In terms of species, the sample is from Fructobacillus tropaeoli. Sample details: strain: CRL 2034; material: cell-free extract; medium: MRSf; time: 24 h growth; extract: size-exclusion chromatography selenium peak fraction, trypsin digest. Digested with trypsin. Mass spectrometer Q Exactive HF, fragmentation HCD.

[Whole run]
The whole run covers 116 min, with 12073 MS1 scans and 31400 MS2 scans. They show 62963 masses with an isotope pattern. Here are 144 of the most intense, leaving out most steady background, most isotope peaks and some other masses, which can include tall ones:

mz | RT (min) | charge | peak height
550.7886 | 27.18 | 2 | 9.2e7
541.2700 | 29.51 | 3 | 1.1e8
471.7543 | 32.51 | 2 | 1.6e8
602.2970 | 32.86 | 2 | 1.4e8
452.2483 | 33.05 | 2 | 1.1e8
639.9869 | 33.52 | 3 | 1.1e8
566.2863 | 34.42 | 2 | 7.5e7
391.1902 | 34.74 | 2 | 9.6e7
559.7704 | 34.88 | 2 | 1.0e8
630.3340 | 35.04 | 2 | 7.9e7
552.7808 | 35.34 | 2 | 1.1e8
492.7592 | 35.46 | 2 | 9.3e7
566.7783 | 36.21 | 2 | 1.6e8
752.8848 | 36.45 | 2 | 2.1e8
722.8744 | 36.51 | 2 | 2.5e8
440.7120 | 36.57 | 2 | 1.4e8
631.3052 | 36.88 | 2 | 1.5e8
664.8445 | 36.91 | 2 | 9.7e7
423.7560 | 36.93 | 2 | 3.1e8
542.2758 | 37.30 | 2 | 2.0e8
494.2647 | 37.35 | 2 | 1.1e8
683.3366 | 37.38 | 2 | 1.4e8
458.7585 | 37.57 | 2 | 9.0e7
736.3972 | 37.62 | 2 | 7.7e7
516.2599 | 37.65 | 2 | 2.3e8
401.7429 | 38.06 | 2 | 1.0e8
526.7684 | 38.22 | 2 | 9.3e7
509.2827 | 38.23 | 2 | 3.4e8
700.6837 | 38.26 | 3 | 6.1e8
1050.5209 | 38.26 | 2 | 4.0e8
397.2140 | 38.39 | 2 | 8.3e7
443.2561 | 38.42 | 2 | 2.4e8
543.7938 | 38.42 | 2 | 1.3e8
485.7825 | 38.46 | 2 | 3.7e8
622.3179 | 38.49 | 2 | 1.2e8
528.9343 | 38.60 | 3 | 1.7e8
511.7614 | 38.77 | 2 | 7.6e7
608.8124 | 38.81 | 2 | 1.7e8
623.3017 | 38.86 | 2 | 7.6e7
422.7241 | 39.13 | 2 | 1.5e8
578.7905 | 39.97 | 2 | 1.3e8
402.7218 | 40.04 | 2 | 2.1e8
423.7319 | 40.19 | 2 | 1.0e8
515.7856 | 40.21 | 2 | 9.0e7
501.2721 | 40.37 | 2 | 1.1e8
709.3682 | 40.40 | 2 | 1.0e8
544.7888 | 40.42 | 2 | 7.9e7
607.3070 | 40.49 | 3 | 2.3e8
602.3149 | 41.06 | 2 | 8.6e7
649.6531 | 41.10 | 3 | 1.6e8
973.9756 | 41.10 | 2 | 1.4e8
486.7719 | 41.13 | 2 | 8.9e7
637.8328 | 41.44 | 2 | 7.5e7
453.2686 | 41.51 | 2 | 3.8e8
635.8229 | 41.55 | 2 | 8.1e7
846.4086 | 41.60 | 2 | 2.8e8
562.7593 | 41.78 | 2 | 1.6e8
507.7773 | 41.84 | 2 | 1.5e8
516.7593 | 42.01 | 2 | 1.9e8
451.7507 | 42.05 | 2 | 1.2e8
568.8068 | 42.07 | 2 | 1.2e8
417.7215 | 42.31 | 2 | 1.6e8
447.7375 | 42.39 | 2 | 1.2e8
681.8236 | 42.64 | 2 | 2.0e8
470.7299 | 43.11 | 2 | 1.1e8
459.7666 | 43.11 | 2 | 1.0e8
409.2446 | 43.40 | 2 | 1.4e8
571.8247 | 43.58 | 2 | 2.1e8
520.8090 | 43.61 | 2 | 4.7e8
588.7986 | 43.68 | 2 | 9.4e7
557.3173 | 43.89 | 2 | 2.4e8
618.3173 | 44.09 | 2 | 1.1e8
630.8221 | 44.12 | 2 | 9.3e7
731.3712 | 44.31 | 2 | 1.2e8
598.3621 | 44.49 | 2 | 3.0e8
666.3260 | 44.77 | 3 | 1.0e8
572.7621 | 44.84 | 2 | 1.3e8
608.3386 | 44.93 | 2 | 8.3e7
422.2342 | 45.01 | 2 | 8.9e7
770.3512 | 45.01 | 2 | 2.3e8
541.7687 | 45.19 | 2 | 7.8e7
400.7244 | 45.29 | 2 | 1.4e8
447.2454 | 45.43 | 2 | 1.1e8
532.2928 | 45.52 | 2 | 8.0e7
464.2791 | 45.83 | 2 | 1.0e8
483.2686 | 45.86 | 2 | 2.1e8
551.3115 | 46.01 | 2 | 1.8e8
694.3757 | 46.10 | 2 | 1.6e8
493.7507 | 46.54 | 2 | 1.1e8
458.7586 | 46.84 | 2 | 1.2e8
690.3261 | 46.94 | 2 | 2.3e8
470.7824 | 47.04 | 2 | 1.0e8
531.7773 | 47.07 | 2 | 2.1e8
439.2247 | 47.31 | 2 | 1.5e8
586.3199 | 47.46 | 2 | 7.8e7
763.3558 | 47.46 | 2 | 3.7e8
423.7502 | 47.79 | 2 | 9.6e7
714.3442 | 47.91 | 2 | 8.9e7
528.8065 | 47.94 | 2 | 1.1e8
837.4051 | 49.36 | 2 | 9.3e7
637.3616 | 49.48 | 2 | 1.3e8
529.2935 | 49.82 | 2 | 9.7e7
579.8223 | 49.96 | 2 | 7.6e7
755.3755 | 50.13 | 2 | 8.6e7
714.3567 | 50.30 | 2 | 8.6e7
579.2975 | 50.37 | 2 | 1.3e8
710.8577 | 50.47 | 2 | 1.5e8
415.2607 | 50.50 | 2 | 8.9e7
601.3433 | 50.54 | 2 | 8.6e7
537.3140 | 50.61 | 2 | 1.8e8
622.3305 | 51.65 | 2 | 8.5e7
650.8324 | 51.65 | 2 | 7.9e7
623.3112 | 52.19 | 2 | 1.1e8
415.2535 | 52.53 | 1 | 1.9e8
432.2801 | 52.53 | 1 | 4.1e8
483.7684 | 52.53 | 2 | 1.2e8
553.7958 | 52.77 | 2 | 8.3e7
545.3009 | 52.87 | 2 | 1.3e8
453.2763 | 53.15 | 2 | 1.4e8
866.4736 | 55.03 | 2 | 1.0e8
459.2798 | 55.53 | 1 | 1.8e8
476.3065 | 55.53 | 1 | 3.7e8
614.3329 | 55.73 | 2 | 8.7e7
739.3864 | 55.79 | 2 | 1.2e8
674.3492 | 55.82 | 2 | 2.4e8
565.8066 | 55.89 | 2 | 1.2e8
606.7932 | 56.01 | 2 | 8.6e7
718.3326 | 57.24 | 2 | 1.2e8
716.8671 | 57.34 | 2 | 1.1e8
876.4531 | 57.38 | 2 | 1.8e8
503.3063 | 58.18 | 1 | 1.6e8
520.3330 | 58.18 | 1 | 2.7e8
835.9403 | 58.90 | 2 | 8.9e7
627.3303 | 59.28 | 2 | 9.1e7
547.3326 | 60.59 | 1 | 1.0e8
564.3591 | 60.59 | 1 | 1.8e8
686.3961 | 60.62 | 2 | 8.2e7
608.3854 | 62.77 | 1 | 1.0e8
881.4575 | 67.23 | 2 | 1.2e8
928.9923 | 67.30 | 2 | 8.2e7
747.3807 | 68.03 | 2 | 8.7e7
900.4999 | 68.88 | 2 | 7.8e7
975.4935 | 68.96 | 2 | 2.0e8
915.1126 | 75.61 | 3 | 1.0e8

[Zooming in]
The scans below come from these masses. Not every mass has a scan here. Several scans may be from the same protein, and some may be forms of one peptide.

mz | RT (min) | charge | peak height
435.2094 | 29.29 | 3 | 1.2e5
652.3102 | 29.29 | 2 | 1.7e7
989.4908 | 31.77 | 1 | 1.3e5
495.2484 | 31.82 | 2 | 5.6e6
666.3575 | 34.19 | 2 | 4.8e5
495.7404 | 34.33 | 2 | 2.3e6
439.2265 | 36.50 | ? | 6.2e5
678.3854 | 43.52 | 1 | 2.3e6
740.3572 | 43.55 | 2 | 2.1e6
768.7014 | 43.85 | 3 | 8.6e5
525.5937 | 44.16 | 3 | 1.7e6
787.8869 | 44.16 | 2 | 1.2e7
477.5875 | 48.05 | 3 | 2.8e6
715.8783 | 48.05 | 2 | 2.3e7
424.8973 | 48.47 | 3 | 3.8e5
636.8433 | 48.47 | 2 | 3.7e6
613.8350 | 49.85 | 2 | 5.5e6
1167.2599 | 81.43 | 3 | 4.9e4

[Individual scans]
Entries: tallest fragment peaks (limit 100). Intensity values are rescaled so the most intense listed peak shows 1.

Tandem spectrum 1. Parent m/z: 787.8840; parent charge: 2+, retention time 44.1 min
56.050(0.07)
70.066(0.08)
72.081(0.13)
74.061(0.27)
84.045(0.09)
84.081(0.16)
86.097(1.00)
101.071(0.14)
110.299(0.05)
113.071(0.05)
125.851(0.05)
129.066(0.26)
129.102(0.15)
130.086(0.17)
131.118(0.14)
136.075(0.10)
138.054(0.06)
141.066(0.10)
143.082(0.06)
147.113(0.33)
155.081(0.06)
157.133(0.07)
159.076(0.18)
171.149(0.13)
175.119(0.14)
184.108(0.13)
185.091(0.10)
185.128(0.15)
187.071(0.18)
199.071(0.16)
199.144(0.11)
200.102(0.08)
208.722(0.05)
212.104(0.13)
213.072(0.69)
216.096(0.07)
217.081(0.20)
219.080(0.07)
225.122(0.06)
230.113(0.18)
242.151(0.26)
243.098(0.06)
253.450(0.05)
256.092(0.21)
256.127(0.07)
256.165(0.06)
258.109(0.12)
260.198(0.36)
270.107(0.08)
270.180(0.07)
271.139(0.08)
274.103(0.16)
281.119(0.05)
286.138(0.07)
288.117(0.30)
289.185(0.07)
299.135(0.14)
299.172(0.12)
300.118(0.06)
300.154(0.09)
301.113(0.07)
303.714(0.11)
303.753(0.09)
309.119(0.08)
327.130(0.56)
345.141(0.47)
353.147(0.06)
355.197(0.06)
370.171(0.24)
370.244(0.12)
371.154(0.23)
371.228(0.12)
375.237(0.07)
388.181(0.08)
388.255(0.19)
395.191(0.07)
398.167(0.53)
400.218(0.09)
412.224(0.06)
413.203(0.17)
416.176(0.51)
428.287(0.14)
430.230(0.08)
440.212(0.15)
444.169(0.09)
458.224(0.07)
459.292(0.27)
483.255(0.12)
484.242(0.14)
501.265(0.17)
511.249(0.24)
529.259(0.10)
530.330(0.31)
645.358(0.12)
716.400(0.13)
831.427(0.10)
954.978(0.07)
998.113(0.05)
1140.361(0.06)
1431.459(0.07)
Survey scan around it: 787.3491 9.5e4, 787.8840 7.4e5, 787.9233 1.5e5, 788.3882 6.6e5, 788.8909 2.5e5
Peptide call: AGTDALNTDADAAQLK [99%]
Assigned peaks: 147.113: y1+, 260.198: y2+, 388.255: y3+, 459.292: y4+, 530.330: y5+, 645.358: y6+, 716.400: y7+, 831.427: y8+, 129.066: b2+, 230.113: b3+, 345.141: b4+, 416.176: b5+, 529.259: b6+, 129.102: y1-H2O+, 130.086: y1-NH3+, 370.244: y3-H2O+, 371.228: y3-NH3+, 458.224: y9-NH3++, 212.104: b3-H2O+, 327.130: b4-H2O+, 398.167: b5-H2O+, 511.249: b6-H2O+, 101.071: a2+, 388.181: a5+, 501.265: a6+, 141.066: internal GT-H2O, 143.082: internal AA, 157.133: internal AL-CO, 159.076: internal GT, 185.128: internal AL, 187.071: internal DA, 199.071: internal TD-H2O, 200.102: internal AQ, 216.096: internal NT, 217.081: internal TD, 242.151: internal QL, 256.092: internal GTD-H2O, 258.109: internal ADA, 270.107: internal TDA-H2O, 271.139: internal AAQ, 274.103: internal GTD, 288.117: internal TDA, 299.172: internal ALN, 300.154: internal DAL, 400.218: internal ALNT, 74.061: Imm-T, 84.045: Imm-Q-NH3, 84.081: Imm-K-NH3, 86.097: Imm-L/I

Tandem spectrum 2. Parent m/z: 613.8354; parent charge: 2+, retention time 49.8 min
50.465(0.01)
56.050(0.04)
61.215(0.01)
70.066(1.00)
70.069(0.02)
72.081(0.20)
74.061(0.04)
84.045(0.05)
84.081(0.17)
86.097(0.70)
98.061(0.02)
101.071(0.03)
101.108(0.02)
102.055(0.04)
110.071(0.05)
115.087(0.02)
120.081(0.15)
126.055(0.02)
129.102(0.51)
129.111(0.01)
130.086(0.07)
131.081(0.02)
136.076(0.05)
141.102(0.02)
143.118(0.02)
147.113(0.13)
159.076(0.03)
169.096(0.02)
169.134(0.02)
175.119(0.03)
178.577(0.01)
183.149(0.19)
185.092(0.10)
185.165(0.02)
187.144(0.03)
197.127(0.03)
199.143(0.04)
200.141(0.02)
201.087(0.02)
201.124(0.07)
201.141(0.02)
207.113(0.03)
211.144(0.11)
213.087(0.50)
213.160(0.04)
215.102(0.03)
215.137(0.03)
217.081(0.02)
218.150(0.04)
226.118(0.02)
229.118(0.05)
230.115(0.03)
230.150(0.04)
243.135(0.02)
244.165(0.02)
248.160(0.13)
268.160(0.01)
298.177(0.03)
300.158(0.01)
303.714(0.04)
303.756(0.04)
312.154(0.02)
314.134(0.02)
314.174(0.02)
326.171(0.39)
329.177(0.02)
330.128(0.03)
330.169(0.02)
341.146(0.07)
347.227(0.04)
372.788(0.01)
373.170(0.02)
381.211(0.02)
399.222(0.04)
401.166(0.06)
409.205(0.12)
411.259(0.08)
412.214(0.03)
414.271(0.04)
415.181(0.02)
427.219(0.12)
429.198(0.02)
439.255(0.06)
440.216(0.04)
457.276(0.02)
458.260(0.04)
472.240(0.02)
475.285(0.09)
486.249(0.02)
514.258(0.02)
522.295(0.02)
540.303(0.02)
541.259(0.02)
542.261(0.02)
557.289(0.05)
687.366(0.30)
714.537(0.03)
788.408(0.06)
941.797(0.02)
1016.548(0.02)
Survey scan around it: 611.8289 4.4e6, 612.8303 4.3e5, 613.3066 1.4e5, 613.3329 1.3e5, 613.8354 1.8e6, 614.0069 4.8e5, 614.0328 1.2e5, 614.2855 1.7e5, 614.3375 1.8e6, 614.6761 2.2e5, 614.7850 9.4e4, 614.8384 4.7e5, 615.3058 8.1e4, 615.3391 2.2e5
Peptide call: LPDLTPDQVTK [99%]
Assigned peaks: 147.113: y1+, 248.160: y2+, 347.227: y3+, 475.285: y4+, 687.366: y6+, 788.408: y7+, 557.289: y10++, 211.144: b2+, 326.171: b3+, 439.255: b4+, 540.303: b5+, 129.102: y1-H2O+, 130.086: y1-NH3+, 230.150: y2-H2O+, 457.276: y4-H2O+, 458.260: y4-NH3+, 522.295: b5-H2O+, 183.149: a2+, 298.177: a3+, 411.259: a4+, 185.092: internal PD-CO, 187.144: internal LT-CO, 197.127: internal LT-H2O, 201.124: internal VT, 213.087: internal PD, 215.137: internal LT, 229.118: internal DL, 314.134: internal TPD, 341.146: internal PDQ, 427.219: internal PDLT, 440.216: internal PDQV, 541.259: internal PDQVT, 70.066: Imm-P, 72.081: Imm-V, 74.061: Imm-T, 84.045: Imm-Q-NH3, 84.081: Imm-K-NH3, 86.097: Imm-L/I, 101.071: Imm-Q, 101.108: Imm-K

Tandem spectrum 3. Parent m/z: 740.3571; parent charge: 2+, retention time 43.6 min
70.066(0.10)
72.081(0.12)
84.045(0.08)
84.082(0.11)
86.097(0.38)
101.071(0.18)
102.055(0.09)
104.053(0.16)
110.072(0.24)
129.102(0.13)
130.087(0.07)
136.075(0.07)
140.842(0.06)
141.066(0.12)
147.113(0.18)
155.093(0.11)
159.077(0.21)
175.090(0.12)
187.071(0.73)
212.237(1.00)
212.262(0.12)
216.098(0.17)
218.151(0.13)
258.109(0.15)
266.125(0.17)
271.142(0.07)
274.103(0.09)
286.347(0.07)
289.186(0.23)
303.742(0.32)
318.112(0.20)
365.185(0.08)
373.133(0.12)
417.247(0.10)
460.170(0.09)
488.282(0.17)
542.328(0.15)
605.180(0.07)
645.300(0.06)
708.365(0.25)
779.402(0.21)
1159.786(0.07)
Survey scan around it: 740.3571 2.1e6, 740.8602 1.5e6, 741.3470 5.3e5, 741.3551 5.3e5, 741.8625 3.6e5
Peptide call: GEADSQLAGYAQAAK [99%]
Assigned peaks: 147.113: y1+, 218.151: y2+, 289.186: y3+, 417.247: y4+, 488.282: y5+, 708.365: y7+, 779.402: y8+, 187.071: b2+, 258.109: b3+, 373.133: b4+, 460.170: b5+, 129.102: y1-H2O+, 130.087: y1-NH3+, 159.077: a2+, 216.098: internal SQ, 271.142: internal AQA, 274.103: internal ADS, 84.045: Imm-E-H2O, 84.082: Imm-K-NH3, 86.097: Imm-L/I, 101.071: Imm-Q, 102.055: Imm-E, 136.075: Imm-Y

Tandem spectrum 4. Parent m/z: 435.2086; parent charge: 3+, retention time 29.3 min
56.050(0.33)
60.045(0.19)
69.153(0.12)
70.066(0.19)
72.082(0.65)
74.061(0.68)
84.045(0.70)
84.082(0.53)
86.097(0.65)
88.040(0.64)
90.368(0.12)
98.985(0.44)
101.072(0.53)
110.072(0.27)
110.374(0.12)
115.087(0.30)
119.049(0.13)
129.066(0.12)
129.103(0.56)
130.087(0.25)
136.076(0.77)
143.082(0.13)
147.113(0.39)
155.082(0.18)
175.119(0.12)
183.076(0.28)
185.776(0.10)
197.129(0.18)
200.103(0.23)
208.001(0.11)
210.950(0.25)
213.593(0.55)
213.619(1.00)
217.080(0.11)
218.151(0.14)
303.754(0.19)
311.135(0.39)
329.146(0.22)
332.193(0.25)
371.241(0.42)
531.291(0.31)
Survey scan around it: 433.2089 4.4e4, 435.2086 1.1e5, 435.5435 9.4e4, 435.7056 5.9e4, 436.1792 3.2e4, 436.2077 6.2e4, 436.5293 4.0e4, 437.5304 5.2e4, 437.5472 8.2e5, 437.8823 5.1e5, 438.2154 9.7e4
Peptide call: EAQIDTDAQNAK [90%]
Assigned peaks: 147.113: y1+, 74.061: y1++, 218.151: y2+, 332.193: y3+, 531.291: y5+, 329.146: b3+, 129.103: y1-H2O+, 130.087: y1-NH3+, 183.076: b2-H2O+, 311.135: b3-H2O+, 84.045: Imm-E-H2O, 84.082: Imm-K-NH3, 86.097: Imm-L/I, 88.040: Imm-D, 101.072: Imm-Q

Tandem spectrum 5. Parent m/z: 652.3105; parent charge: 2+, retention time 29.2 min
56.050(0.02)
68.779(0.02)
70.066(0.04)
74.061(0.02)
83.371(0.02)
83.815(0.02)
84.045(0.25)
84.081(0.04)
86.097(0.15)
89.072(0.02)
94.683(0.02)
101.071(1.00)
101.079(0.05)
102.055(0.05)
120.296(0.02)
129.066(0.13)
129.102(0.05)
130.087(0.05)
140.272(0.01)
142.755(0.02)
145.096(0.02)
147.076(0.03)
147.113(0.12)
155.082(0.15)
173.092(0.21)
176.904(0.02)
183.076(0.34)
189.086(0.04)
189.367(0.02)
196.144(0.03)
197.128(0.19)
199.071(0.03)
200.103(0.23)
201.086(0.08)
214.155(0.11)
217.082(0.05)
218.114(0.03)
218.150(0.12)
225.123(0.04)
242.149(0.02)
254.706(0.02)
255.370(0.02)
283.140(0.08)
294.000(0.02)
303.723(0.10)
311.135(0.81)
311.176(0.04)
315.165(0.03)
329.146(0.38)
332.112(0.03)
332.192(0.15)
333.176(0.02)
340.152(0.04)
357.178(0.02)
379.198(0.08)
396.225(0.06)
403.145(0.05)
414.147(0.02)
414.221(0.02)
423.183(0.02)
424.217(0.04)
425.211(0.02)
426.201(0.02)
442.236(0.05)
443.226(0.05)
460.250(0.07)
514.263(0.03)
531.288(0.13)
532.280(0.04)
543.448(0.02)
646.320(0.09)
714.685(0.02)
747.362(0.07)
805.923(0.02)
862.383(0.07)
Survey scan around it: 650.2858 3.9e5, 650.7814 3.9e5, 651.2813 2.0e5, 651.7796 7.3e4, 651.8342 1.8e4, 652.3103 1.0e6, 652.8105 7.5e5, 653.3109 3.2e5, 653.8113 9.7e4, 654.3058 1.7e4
Same neutral mass as scan 4, at another charge and at about the same time. Shared peaks include that scan's b3+, y1+, y2+, y3+ and y5+.
Peptide call: EAQIDTDAQNAK [99%]
Assigned peaks: 147.113: y1+, 218.150: y2+, 332.192: y3+, 460.250: y4+, 531.288: y5+, 646.320: y6+, 747.362: y7+, 862.383: y8+, 201.086: b2+, 329.146: b3+, 129.102: y1-H2O+, 130.087: y1-NH3+, 315.165: y3-NH3+, 443.226: y4-NH3+, 514.263: y5-NH3+, 423.183: y8-NH3++, 183.076: b2-H2O+, 311.135: b3-H2O+, 424.217: b4-H2O+, 102.055: a1+, 173.092: a2+, 189.086: internal DT-CO, 199.071: internal DT-H2O, 200.103: internal AQ, 214.155: internal QI-CO, 217.082: internal DT, 242.149: internal QI, 357.178: internal QID, 403.145: internal DTDA, 74.061: Imm-T, 84.045: Imm-E-H2O, 84.081: Imm-K-NH3, 86.097: Imm-L/I, 101.071: Imm-Q

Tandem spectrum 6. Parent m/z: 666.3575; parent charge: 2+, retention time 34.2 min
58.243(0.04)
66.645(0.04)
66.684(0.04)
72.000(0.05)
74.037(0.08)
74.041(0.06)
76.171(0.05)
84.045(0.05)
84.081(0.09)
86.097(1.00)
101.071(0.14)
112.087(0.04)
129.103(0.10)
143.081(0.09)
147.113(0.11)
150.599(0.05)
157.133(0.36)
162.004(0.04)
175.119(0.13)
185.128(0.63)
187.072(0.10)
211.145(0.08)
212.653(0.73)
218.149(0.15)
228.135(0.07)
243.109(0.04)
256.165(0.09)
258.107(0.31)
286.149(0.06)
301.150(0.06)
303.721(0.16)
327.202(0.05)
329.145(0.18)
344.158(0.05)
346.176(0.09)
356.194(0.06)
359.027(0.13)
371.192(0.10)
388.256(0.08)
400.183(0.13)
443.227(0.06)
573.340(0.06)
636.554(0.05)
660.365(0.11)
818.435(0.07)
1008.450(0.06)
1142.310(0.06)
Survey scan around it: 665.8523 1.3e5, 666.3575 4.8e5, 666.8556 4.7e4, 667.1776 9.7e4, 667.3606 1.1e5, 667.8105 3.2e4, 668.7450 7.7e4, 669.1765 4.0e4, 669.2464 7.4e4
Peptide call: IAADAASASGQAVAK picked at isotope +1 [90%]
Assigned peaks: 147.113: y1+, 218.149: y2+, 388.256: y4+, 573.340: y6+, 660.365: y7+, 818.435: y9+, 185.128: b2+, 256.165: b3+, 371.192: b4+, 129.103: y1-H2O+, 157.133: a2+, 143.081: internal AA, 187.072: internal AD, 258.107: internal AAD, 301.150: internal AASA, 329.145: internal AADA, 344.158: internal ASGQ, 356.194: internal GQAV, 84.045: Imm-Q-NH3, 84.081: Imm-K-NH3, 86.097: Imm-L/I, 101.071: Imm-Q

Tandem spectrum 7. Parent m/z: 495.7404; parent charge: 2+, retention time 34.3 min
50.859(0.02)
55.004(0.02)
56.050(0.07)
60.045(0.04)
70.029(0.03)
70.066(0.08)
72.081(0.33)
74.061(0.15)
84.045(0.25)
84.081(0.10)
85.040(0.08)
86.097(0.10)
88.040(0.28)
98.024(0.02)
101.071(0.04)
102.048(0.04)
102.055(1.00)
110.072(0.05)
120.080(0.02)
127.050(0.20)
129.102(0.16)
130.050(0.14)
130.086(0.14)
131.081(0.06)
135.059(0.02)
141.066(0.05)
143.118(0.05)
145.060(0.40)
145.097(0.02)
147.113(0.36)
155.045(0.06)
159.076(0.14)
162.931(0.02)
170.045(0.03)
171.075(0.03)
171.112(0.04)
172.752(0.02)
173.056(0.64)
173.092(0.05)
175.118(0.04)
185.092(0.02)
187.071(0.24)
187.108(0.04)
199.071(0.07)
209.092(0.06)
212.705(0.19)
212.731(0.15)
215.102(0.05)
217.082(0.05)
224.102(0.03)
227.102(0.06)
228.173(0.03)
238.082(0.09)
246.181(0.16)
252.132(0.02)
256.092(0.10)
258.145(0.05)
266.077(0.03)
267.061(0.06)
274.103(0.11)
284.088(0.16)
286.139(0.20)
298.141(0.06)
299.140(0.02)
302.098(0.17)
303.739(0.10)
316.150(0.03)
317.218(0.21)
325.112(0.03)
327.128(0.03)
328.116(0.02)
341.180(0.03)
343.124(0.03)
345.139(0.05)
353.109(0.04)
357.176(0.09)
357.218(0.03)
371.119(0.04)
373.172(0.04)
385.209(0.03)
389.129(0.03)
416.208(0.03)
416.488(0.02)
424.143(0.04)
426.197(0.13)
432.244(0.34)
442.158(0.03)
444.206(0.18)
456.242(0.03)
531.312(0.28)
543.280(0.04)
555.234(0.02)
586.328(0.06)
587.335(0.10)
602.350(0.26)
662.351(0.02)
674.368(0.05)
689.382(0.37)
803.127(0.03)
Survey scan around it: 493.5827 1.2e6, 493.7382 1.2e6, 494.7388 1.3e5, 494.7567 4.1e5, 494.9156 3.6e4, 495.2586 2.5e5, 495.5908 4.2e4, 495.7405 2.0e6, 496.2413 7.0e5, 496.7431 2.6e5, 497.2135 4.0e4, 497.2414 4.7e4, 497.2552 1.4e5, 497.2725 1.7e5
Peptide call: N(deam)GESAVDAVK [99%]
Assigned peaks: 147.113: y1+, 246.181: y2+, 317.218: y3+, 432.244: y4+, 531.312: y5+, 602.350: y6+, 689.382: y7+, 173.056: b2+, 302.098: b3+, 389.129: b4+, 129.102: y1-H2O+, 130.086: y1-NH3+, 155.045: b2-H2O+, 284.088: b3-H2O+, 371.119: b4-H2O+, 442.158: b5-H2O+, 88.040: a1+, 145.060: a2+, 274.103: a3+, 131.081: internal SA-CO, 141.066: internal SA-H2O, 143.118: internal AV-CO, 159.076: internal SA, 171.112: internal AV, 187.071: internal GE, 187.108: internal VD-CO, 199.071: internal ES-H2O, 215.102: internal VD, 217.082: internal ES, 258.145: internal SAV, 286.139: internal AVD, 345.139: internal GESA, 357.176: internal AVDA, 373.172: internal SAVD, 385.209: internal VDAV, 60.045: Imm-S, 72.081: Imm-V, 84.045: Imm-E-H2O, 84.081: Imm-K-NH3, 102.055: Imm-E

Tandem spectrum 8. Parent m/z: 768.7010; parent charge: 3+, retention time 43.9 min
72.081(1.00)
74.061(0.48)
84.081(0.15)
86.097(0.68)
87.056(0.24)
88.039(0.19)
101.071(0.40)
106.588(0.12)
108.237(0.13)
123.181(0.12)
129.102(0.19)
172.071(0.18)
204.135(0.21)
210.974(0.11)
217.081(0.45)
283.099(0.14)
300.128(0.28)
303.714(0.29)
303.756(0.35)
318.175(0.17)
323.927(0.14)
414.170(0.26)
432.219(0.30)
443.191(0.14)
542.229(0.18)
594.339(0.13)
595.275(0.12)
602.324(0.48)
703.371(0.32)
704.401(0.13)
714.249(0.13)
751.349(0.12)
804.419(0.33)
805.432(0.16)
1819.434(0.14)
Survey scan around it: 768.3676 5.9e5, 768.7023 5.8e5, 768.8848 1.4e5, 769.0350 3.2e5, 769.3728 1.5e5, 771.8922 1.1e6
Peptide call: NGQNQIDAATDTNGVTTGLNNGK picked at isotope +1 [95%]
Assigned peaks: 74.061: y1++, 204.135: y2+, 318.175: y3+, 432.219: y4+, 602.324: y6+, 703.371: y7+, 804.419: y8+, 172.071: b2+, 300.128: b3+, 414.170: b4+, 542.229: b5+, 129.102: y1-H2O+, 283.099: b3-NH3+, 87.056: a1+, 217.081: internal TD, 72.081: Imm-V, 84.081: Imm-K-NH3, 86.097: Imm-L/I, 88.039: Imm-D, 101.071: Imm-Q

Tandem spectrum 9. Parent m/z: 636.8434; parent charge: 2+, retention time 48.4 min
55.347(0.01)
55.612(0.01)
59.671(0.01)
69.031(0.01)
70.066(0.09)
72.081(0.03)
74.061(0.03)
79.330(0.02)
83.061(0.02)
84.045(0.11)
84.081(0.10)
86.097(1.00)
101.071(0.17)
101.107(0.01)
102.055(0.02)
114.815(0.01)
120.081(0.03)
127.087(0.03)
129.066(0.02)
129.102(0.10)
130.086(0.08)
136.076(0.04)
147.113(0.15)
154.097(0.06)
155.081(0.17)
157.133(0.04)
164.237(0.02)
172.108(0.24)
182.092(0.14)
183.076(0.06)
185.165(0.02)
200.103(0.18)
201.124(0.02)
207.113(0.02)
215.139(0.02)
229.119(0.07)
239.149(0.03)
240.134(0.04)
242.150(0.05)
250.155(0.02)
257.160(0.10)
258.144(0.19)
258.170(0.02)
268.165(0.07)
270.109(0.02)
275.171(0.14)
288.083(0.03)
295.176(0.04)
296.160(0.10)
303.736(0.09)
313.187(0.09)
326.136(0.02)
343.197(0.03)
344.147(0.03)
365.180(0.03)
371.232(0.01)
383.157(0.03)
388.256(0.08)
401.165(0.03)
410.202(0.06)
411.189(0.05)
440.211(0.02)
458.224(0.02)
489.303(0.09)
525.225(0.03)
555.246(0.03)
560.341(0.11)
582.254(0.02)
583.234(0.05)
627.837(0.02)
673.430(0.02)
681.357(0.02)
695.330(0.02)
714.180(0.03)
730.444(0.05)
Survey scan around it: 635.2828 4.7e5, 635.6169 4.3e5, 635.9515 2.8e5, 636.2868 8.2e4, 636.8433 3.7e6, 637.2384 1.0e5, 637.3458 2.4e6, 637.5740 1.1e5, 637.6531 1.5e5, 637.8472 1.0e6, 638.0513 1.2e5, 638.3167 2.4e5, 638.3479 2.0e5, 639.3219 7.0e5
Peptide call: QALDDGLATIQK [99%]
Assigned peaks: 147.113: y1+, 275.171: y2+, 388.256: y3+, 489.303: y4+, 560.341: y5+, 673.430: y6+, 730.444: y7+, 200.103: b2+, 313.187: b3+, 129.102: y1-H2O+, 130.086: y1-NH3+, 257.160: y2-H2O+, 258.144: y2-NH3+, 371.232: y3-NH3+, 182.092: b2-H2O+, 183.076: b2-NH3+, 295.176: b3-H2O+, 296.160: b3-NH3+, 410.202: b4-H2O+, 411.189: b4-NH3+, 525.225: b5-H2O+, 582.254: b6-H2O+, 583.234: b6-NH3+, 695.330: b7-H2O+, 101.071: a1+, 172.108: a2+, 627.837: prec-H2O++, 201.124: internal LD-CO, 215.139: internal TI, 229.119: internal LD, 242.150: internal IQ, 288.083: internal DDG, 343.197: internal TIQ, 344.147: internal LDD, 401.165: internal LDDG, 74.061: Imm-T, 84.045: Imm-Q-NH3, 84.081: Imm-K-NH3, 86.097: Imm-L/I, 101.107: Imm-K

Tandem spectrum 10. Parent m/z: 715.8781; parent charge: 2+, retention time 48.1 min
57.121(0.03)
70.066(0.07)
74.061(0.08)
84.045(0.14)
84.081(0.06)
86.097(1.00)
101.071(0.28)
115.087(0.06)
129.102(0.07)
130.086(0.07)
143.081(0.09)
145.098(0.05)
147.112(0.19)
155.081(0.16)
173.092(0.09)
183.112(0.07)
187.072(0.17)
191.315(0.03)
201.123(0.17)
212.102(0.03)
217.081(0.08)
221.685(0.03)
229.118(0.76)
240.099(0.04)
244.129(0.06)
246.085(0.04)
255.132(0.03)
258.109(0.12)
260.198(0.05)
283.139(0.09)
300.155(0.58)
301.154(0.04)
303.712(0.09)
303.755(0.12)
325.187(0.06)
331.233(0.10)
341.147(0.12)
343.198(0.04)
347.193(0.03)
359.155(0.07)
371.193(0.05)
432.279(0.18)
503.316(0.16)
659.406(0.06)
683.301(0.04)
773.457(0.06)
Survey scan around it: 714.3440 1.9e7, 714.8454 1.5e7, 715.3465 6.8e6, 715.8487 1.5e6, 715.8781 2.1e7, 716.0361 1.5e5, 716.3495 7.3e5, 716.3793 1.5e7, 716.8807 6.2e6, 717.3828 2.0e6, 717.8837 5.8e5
Peptide call: IDAATDANGVATALK [99%]
Assigned peaks: 147.112: y1+, 260.198: y2+, 331.233: y3+, 432.279: y4+, 503.316: y5+, 659.406: y7+, 773.457: y8+, 229.118: b2+, 300.155: b3+, 371.193: b4+, 129.102: y1-H2O+, 130.086: y1-NH3+, 201.123: a2+, 343.198: a4+, 115.087: internal AA-CO, 143.081: internal AA, 145.098: internal AT-CO, 155.081: internal AT-H2O, 173.092: internal AT, 187.072: internal DA, 217.081: internal TD, 244.129: internal AAT, 258.109: internal DAA, 359.155: internal DAAT, 74.061: Imm-T, 84.081: Imm-K-NH3, 86.097: Imm-L/I

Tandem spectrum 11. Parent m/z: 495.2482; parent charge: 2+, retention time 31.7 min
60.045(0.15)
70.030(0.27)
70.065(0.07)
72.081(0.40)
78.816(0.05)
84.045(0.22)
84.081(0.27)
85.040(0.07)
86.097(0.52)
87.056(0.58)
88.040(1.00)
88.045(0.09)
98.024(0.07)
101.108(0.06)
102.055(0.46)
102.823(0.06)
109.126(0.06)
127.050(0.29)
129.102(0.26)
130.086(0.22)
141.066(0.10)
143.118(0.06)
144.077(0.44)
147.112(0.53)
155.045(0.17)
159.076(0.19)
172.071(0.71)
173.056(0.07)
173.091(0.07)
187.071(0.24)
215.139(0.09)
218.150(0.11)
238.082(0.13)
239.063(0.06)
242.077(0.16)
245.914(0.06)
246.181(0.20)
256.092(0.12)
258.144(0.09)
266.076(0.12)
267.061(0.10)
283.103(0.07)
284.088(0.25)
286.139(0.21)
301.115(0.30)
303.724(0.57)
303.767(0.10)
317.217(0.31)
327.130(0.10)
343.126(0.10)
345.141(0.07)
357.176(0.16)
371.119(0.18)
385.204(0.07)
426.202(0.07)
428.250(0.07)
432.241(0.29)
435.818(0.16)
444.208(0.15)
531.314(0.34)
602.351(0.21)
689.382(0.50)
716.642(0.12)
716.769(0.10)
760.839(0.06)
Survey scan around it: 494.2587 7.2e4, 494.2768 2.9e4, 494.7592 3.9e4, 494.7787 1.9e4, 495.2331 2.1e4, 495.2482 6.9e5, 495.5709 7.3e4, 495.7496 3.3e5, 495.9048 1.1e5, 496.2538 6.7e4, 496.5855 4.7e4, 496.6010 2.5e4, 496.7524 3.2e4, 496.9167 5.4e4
Relative to scan 7, this peptide measures about 0.98 Da lighter. The peaks in common include that scan's y1+, y2+, y3+, y4+, y5+, y6+ and y7+. Shifted by that mass: that scan's b2+ to 172.071, b3+ to 301.115.
Peptide call: NGESAVDAVK [99%]
Assigned peaks: 147.112: y1+, 246.181: y2+, 317.217: y3+, 432.241: y4+, 531.314: y5+, 602.351: y6+, 689.382: y7+, 172.071: b2+, 301.115: b3+, 129.102: y1-H2O+, 130.086: y1-NH3+, 155.045: b2-NH3+, 283.103: b3-H2O+, 284.088: b3-NH3+, 371.119: b4-NH3+, 87.056: a1+, 144.077: a2+, 141.066: internal SA-H2O, 159.076: internal SA, 187.071: internal GE, 258.144: internal SAV, 286.139: internal AVD, 345.141: internal GESA, 357.176: internal AVDA, 60.045: Imm-S, 72.081: Imm-V, 84.045: Imm-E-H2O, 84.081: Imm-K-NH3, 88.040: Imm-D, 101.108: Imm-K, 102.055: Imm-E

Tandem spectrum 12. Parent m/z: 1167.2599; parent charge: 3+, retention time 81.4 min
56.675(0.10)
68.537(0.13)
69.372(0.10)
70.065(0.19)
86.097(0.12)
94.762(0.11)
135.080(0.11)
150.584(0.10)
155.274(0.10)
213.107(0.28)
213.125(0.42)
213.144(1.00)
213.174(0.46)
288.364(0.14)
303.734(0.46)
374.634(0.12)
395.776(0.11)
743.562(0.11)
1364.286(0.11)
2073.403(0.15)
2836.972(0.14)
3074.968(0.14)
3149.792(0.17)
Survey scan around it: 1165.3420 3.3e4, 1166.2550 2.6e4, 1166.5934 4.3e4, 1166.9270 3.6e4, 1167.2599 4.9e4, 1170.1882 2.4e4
Peptide call: unidentified

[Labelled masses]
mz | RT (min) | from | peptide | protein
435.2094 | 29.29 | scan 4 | EAQIDTDAQNAK | Exopolysaccharide export protein/domain GumC/Wzc1 (GumC) (A0ABN9YNG7)
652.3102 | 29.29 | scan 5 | EAQIDTDAQNAK | Exopolysaccharide export protein/domain GumC/Wzc1 (GumC) (A0ABN9YNG7)
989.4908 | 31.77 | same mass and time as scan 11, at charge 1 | NGESAVDAVK | Exopolysaccharide export protein/domain GumC/Wzc1 (GumC) (A0ABN9YNG7)
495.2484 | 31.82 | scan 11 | NGESAVDAVK | Exopolysaccharide export protein/domain GumC/Wzc1 (GumC) (A0ABN9YNG7)
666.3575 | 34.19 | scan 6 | IAADAASASGQAVAK picked at isotope +1 | Exopolysaccharide export protein/domain GumC/Wzc1 (GumC) (A0ABN9YNG7)
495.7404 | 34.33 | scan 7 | N(deam)GESAVDAVK | Exopolysaccharide export protein/domain GumC/Wzc1 (GumC) (A0ABN9YNG7)
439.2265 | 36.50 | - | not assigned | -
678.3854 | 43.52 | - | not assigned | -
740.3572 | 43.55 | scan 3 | GEADSQLAGYAQAAK | Exopolysaccharide export protein/domain GumC/Wzc1 (GumC) (A0ABN9YNG7)
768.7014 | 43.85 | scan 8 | NGQNQIDAATDTNGVTTGLNNGK picked at isotope +1 | Exopolysaccharide export protein/domain GumC/Wzc1 (GumC) (A0ABN9YNG7)
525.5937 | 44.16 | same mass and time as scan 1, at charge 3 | AGTDALNTDADAAQLK | Exopolysaccharide export protein/domain GumC/Wzc1 (GumC) (A0ABN9YNG7)
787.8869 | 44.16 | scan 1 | AGTDALNTDADAAQLK | Exopolysaccharide export protein/domain GumC/Wzc1 (GumC) (A0ABN9YNG7)
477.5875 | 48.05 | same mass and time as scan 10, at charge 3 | IDAATDANGVATALK | Exopolysaccharide export protein/domain GumC/Wzc1 (GumC) (A0ABN9YNG7)
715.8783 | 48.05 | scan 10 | IDAATDANGVATALK | Exopolysaccharide export protein/domain GumC/Wzc1 (GumC) (A0ABN9YNG7)
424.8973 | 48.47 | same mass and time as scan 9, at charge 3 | QALDDGLATIQK | Exopolysaccharide export protein/domain GumC/Wzc1 (GumC) (A0ABN9YNG7)
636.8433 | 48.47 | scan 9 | QALDDGLATIQK | Exopolysaccharide export protein/domain GumC/Wzc1 (GumC) (A0ABN9YNG7)
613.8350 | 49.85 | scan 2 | LPDLTPDQVTK | Exopolysaccharide export protein/domain GumC/Wzc1 (GumC) (A0ABN9YNG7)
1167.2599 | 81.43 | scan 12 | not assigned | -

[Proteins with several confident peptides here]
- Scans 1, 2, 3, 4, 5, 6, 7, 8, 9, 10 and 11: 9 peptides of Exopolysaccharide export protein/domain GumC/Wzc1 (GumC) (R53137_KAKDMLNK_00104, A0ABN9YNG7). These scans cover residues 4424-4433, 4479-4490, 4737-4751, 4836-4851, 4875-4885, 4896-4918, 4924-4938, 4998-5009 and 5021-5035 of its 5165 residues.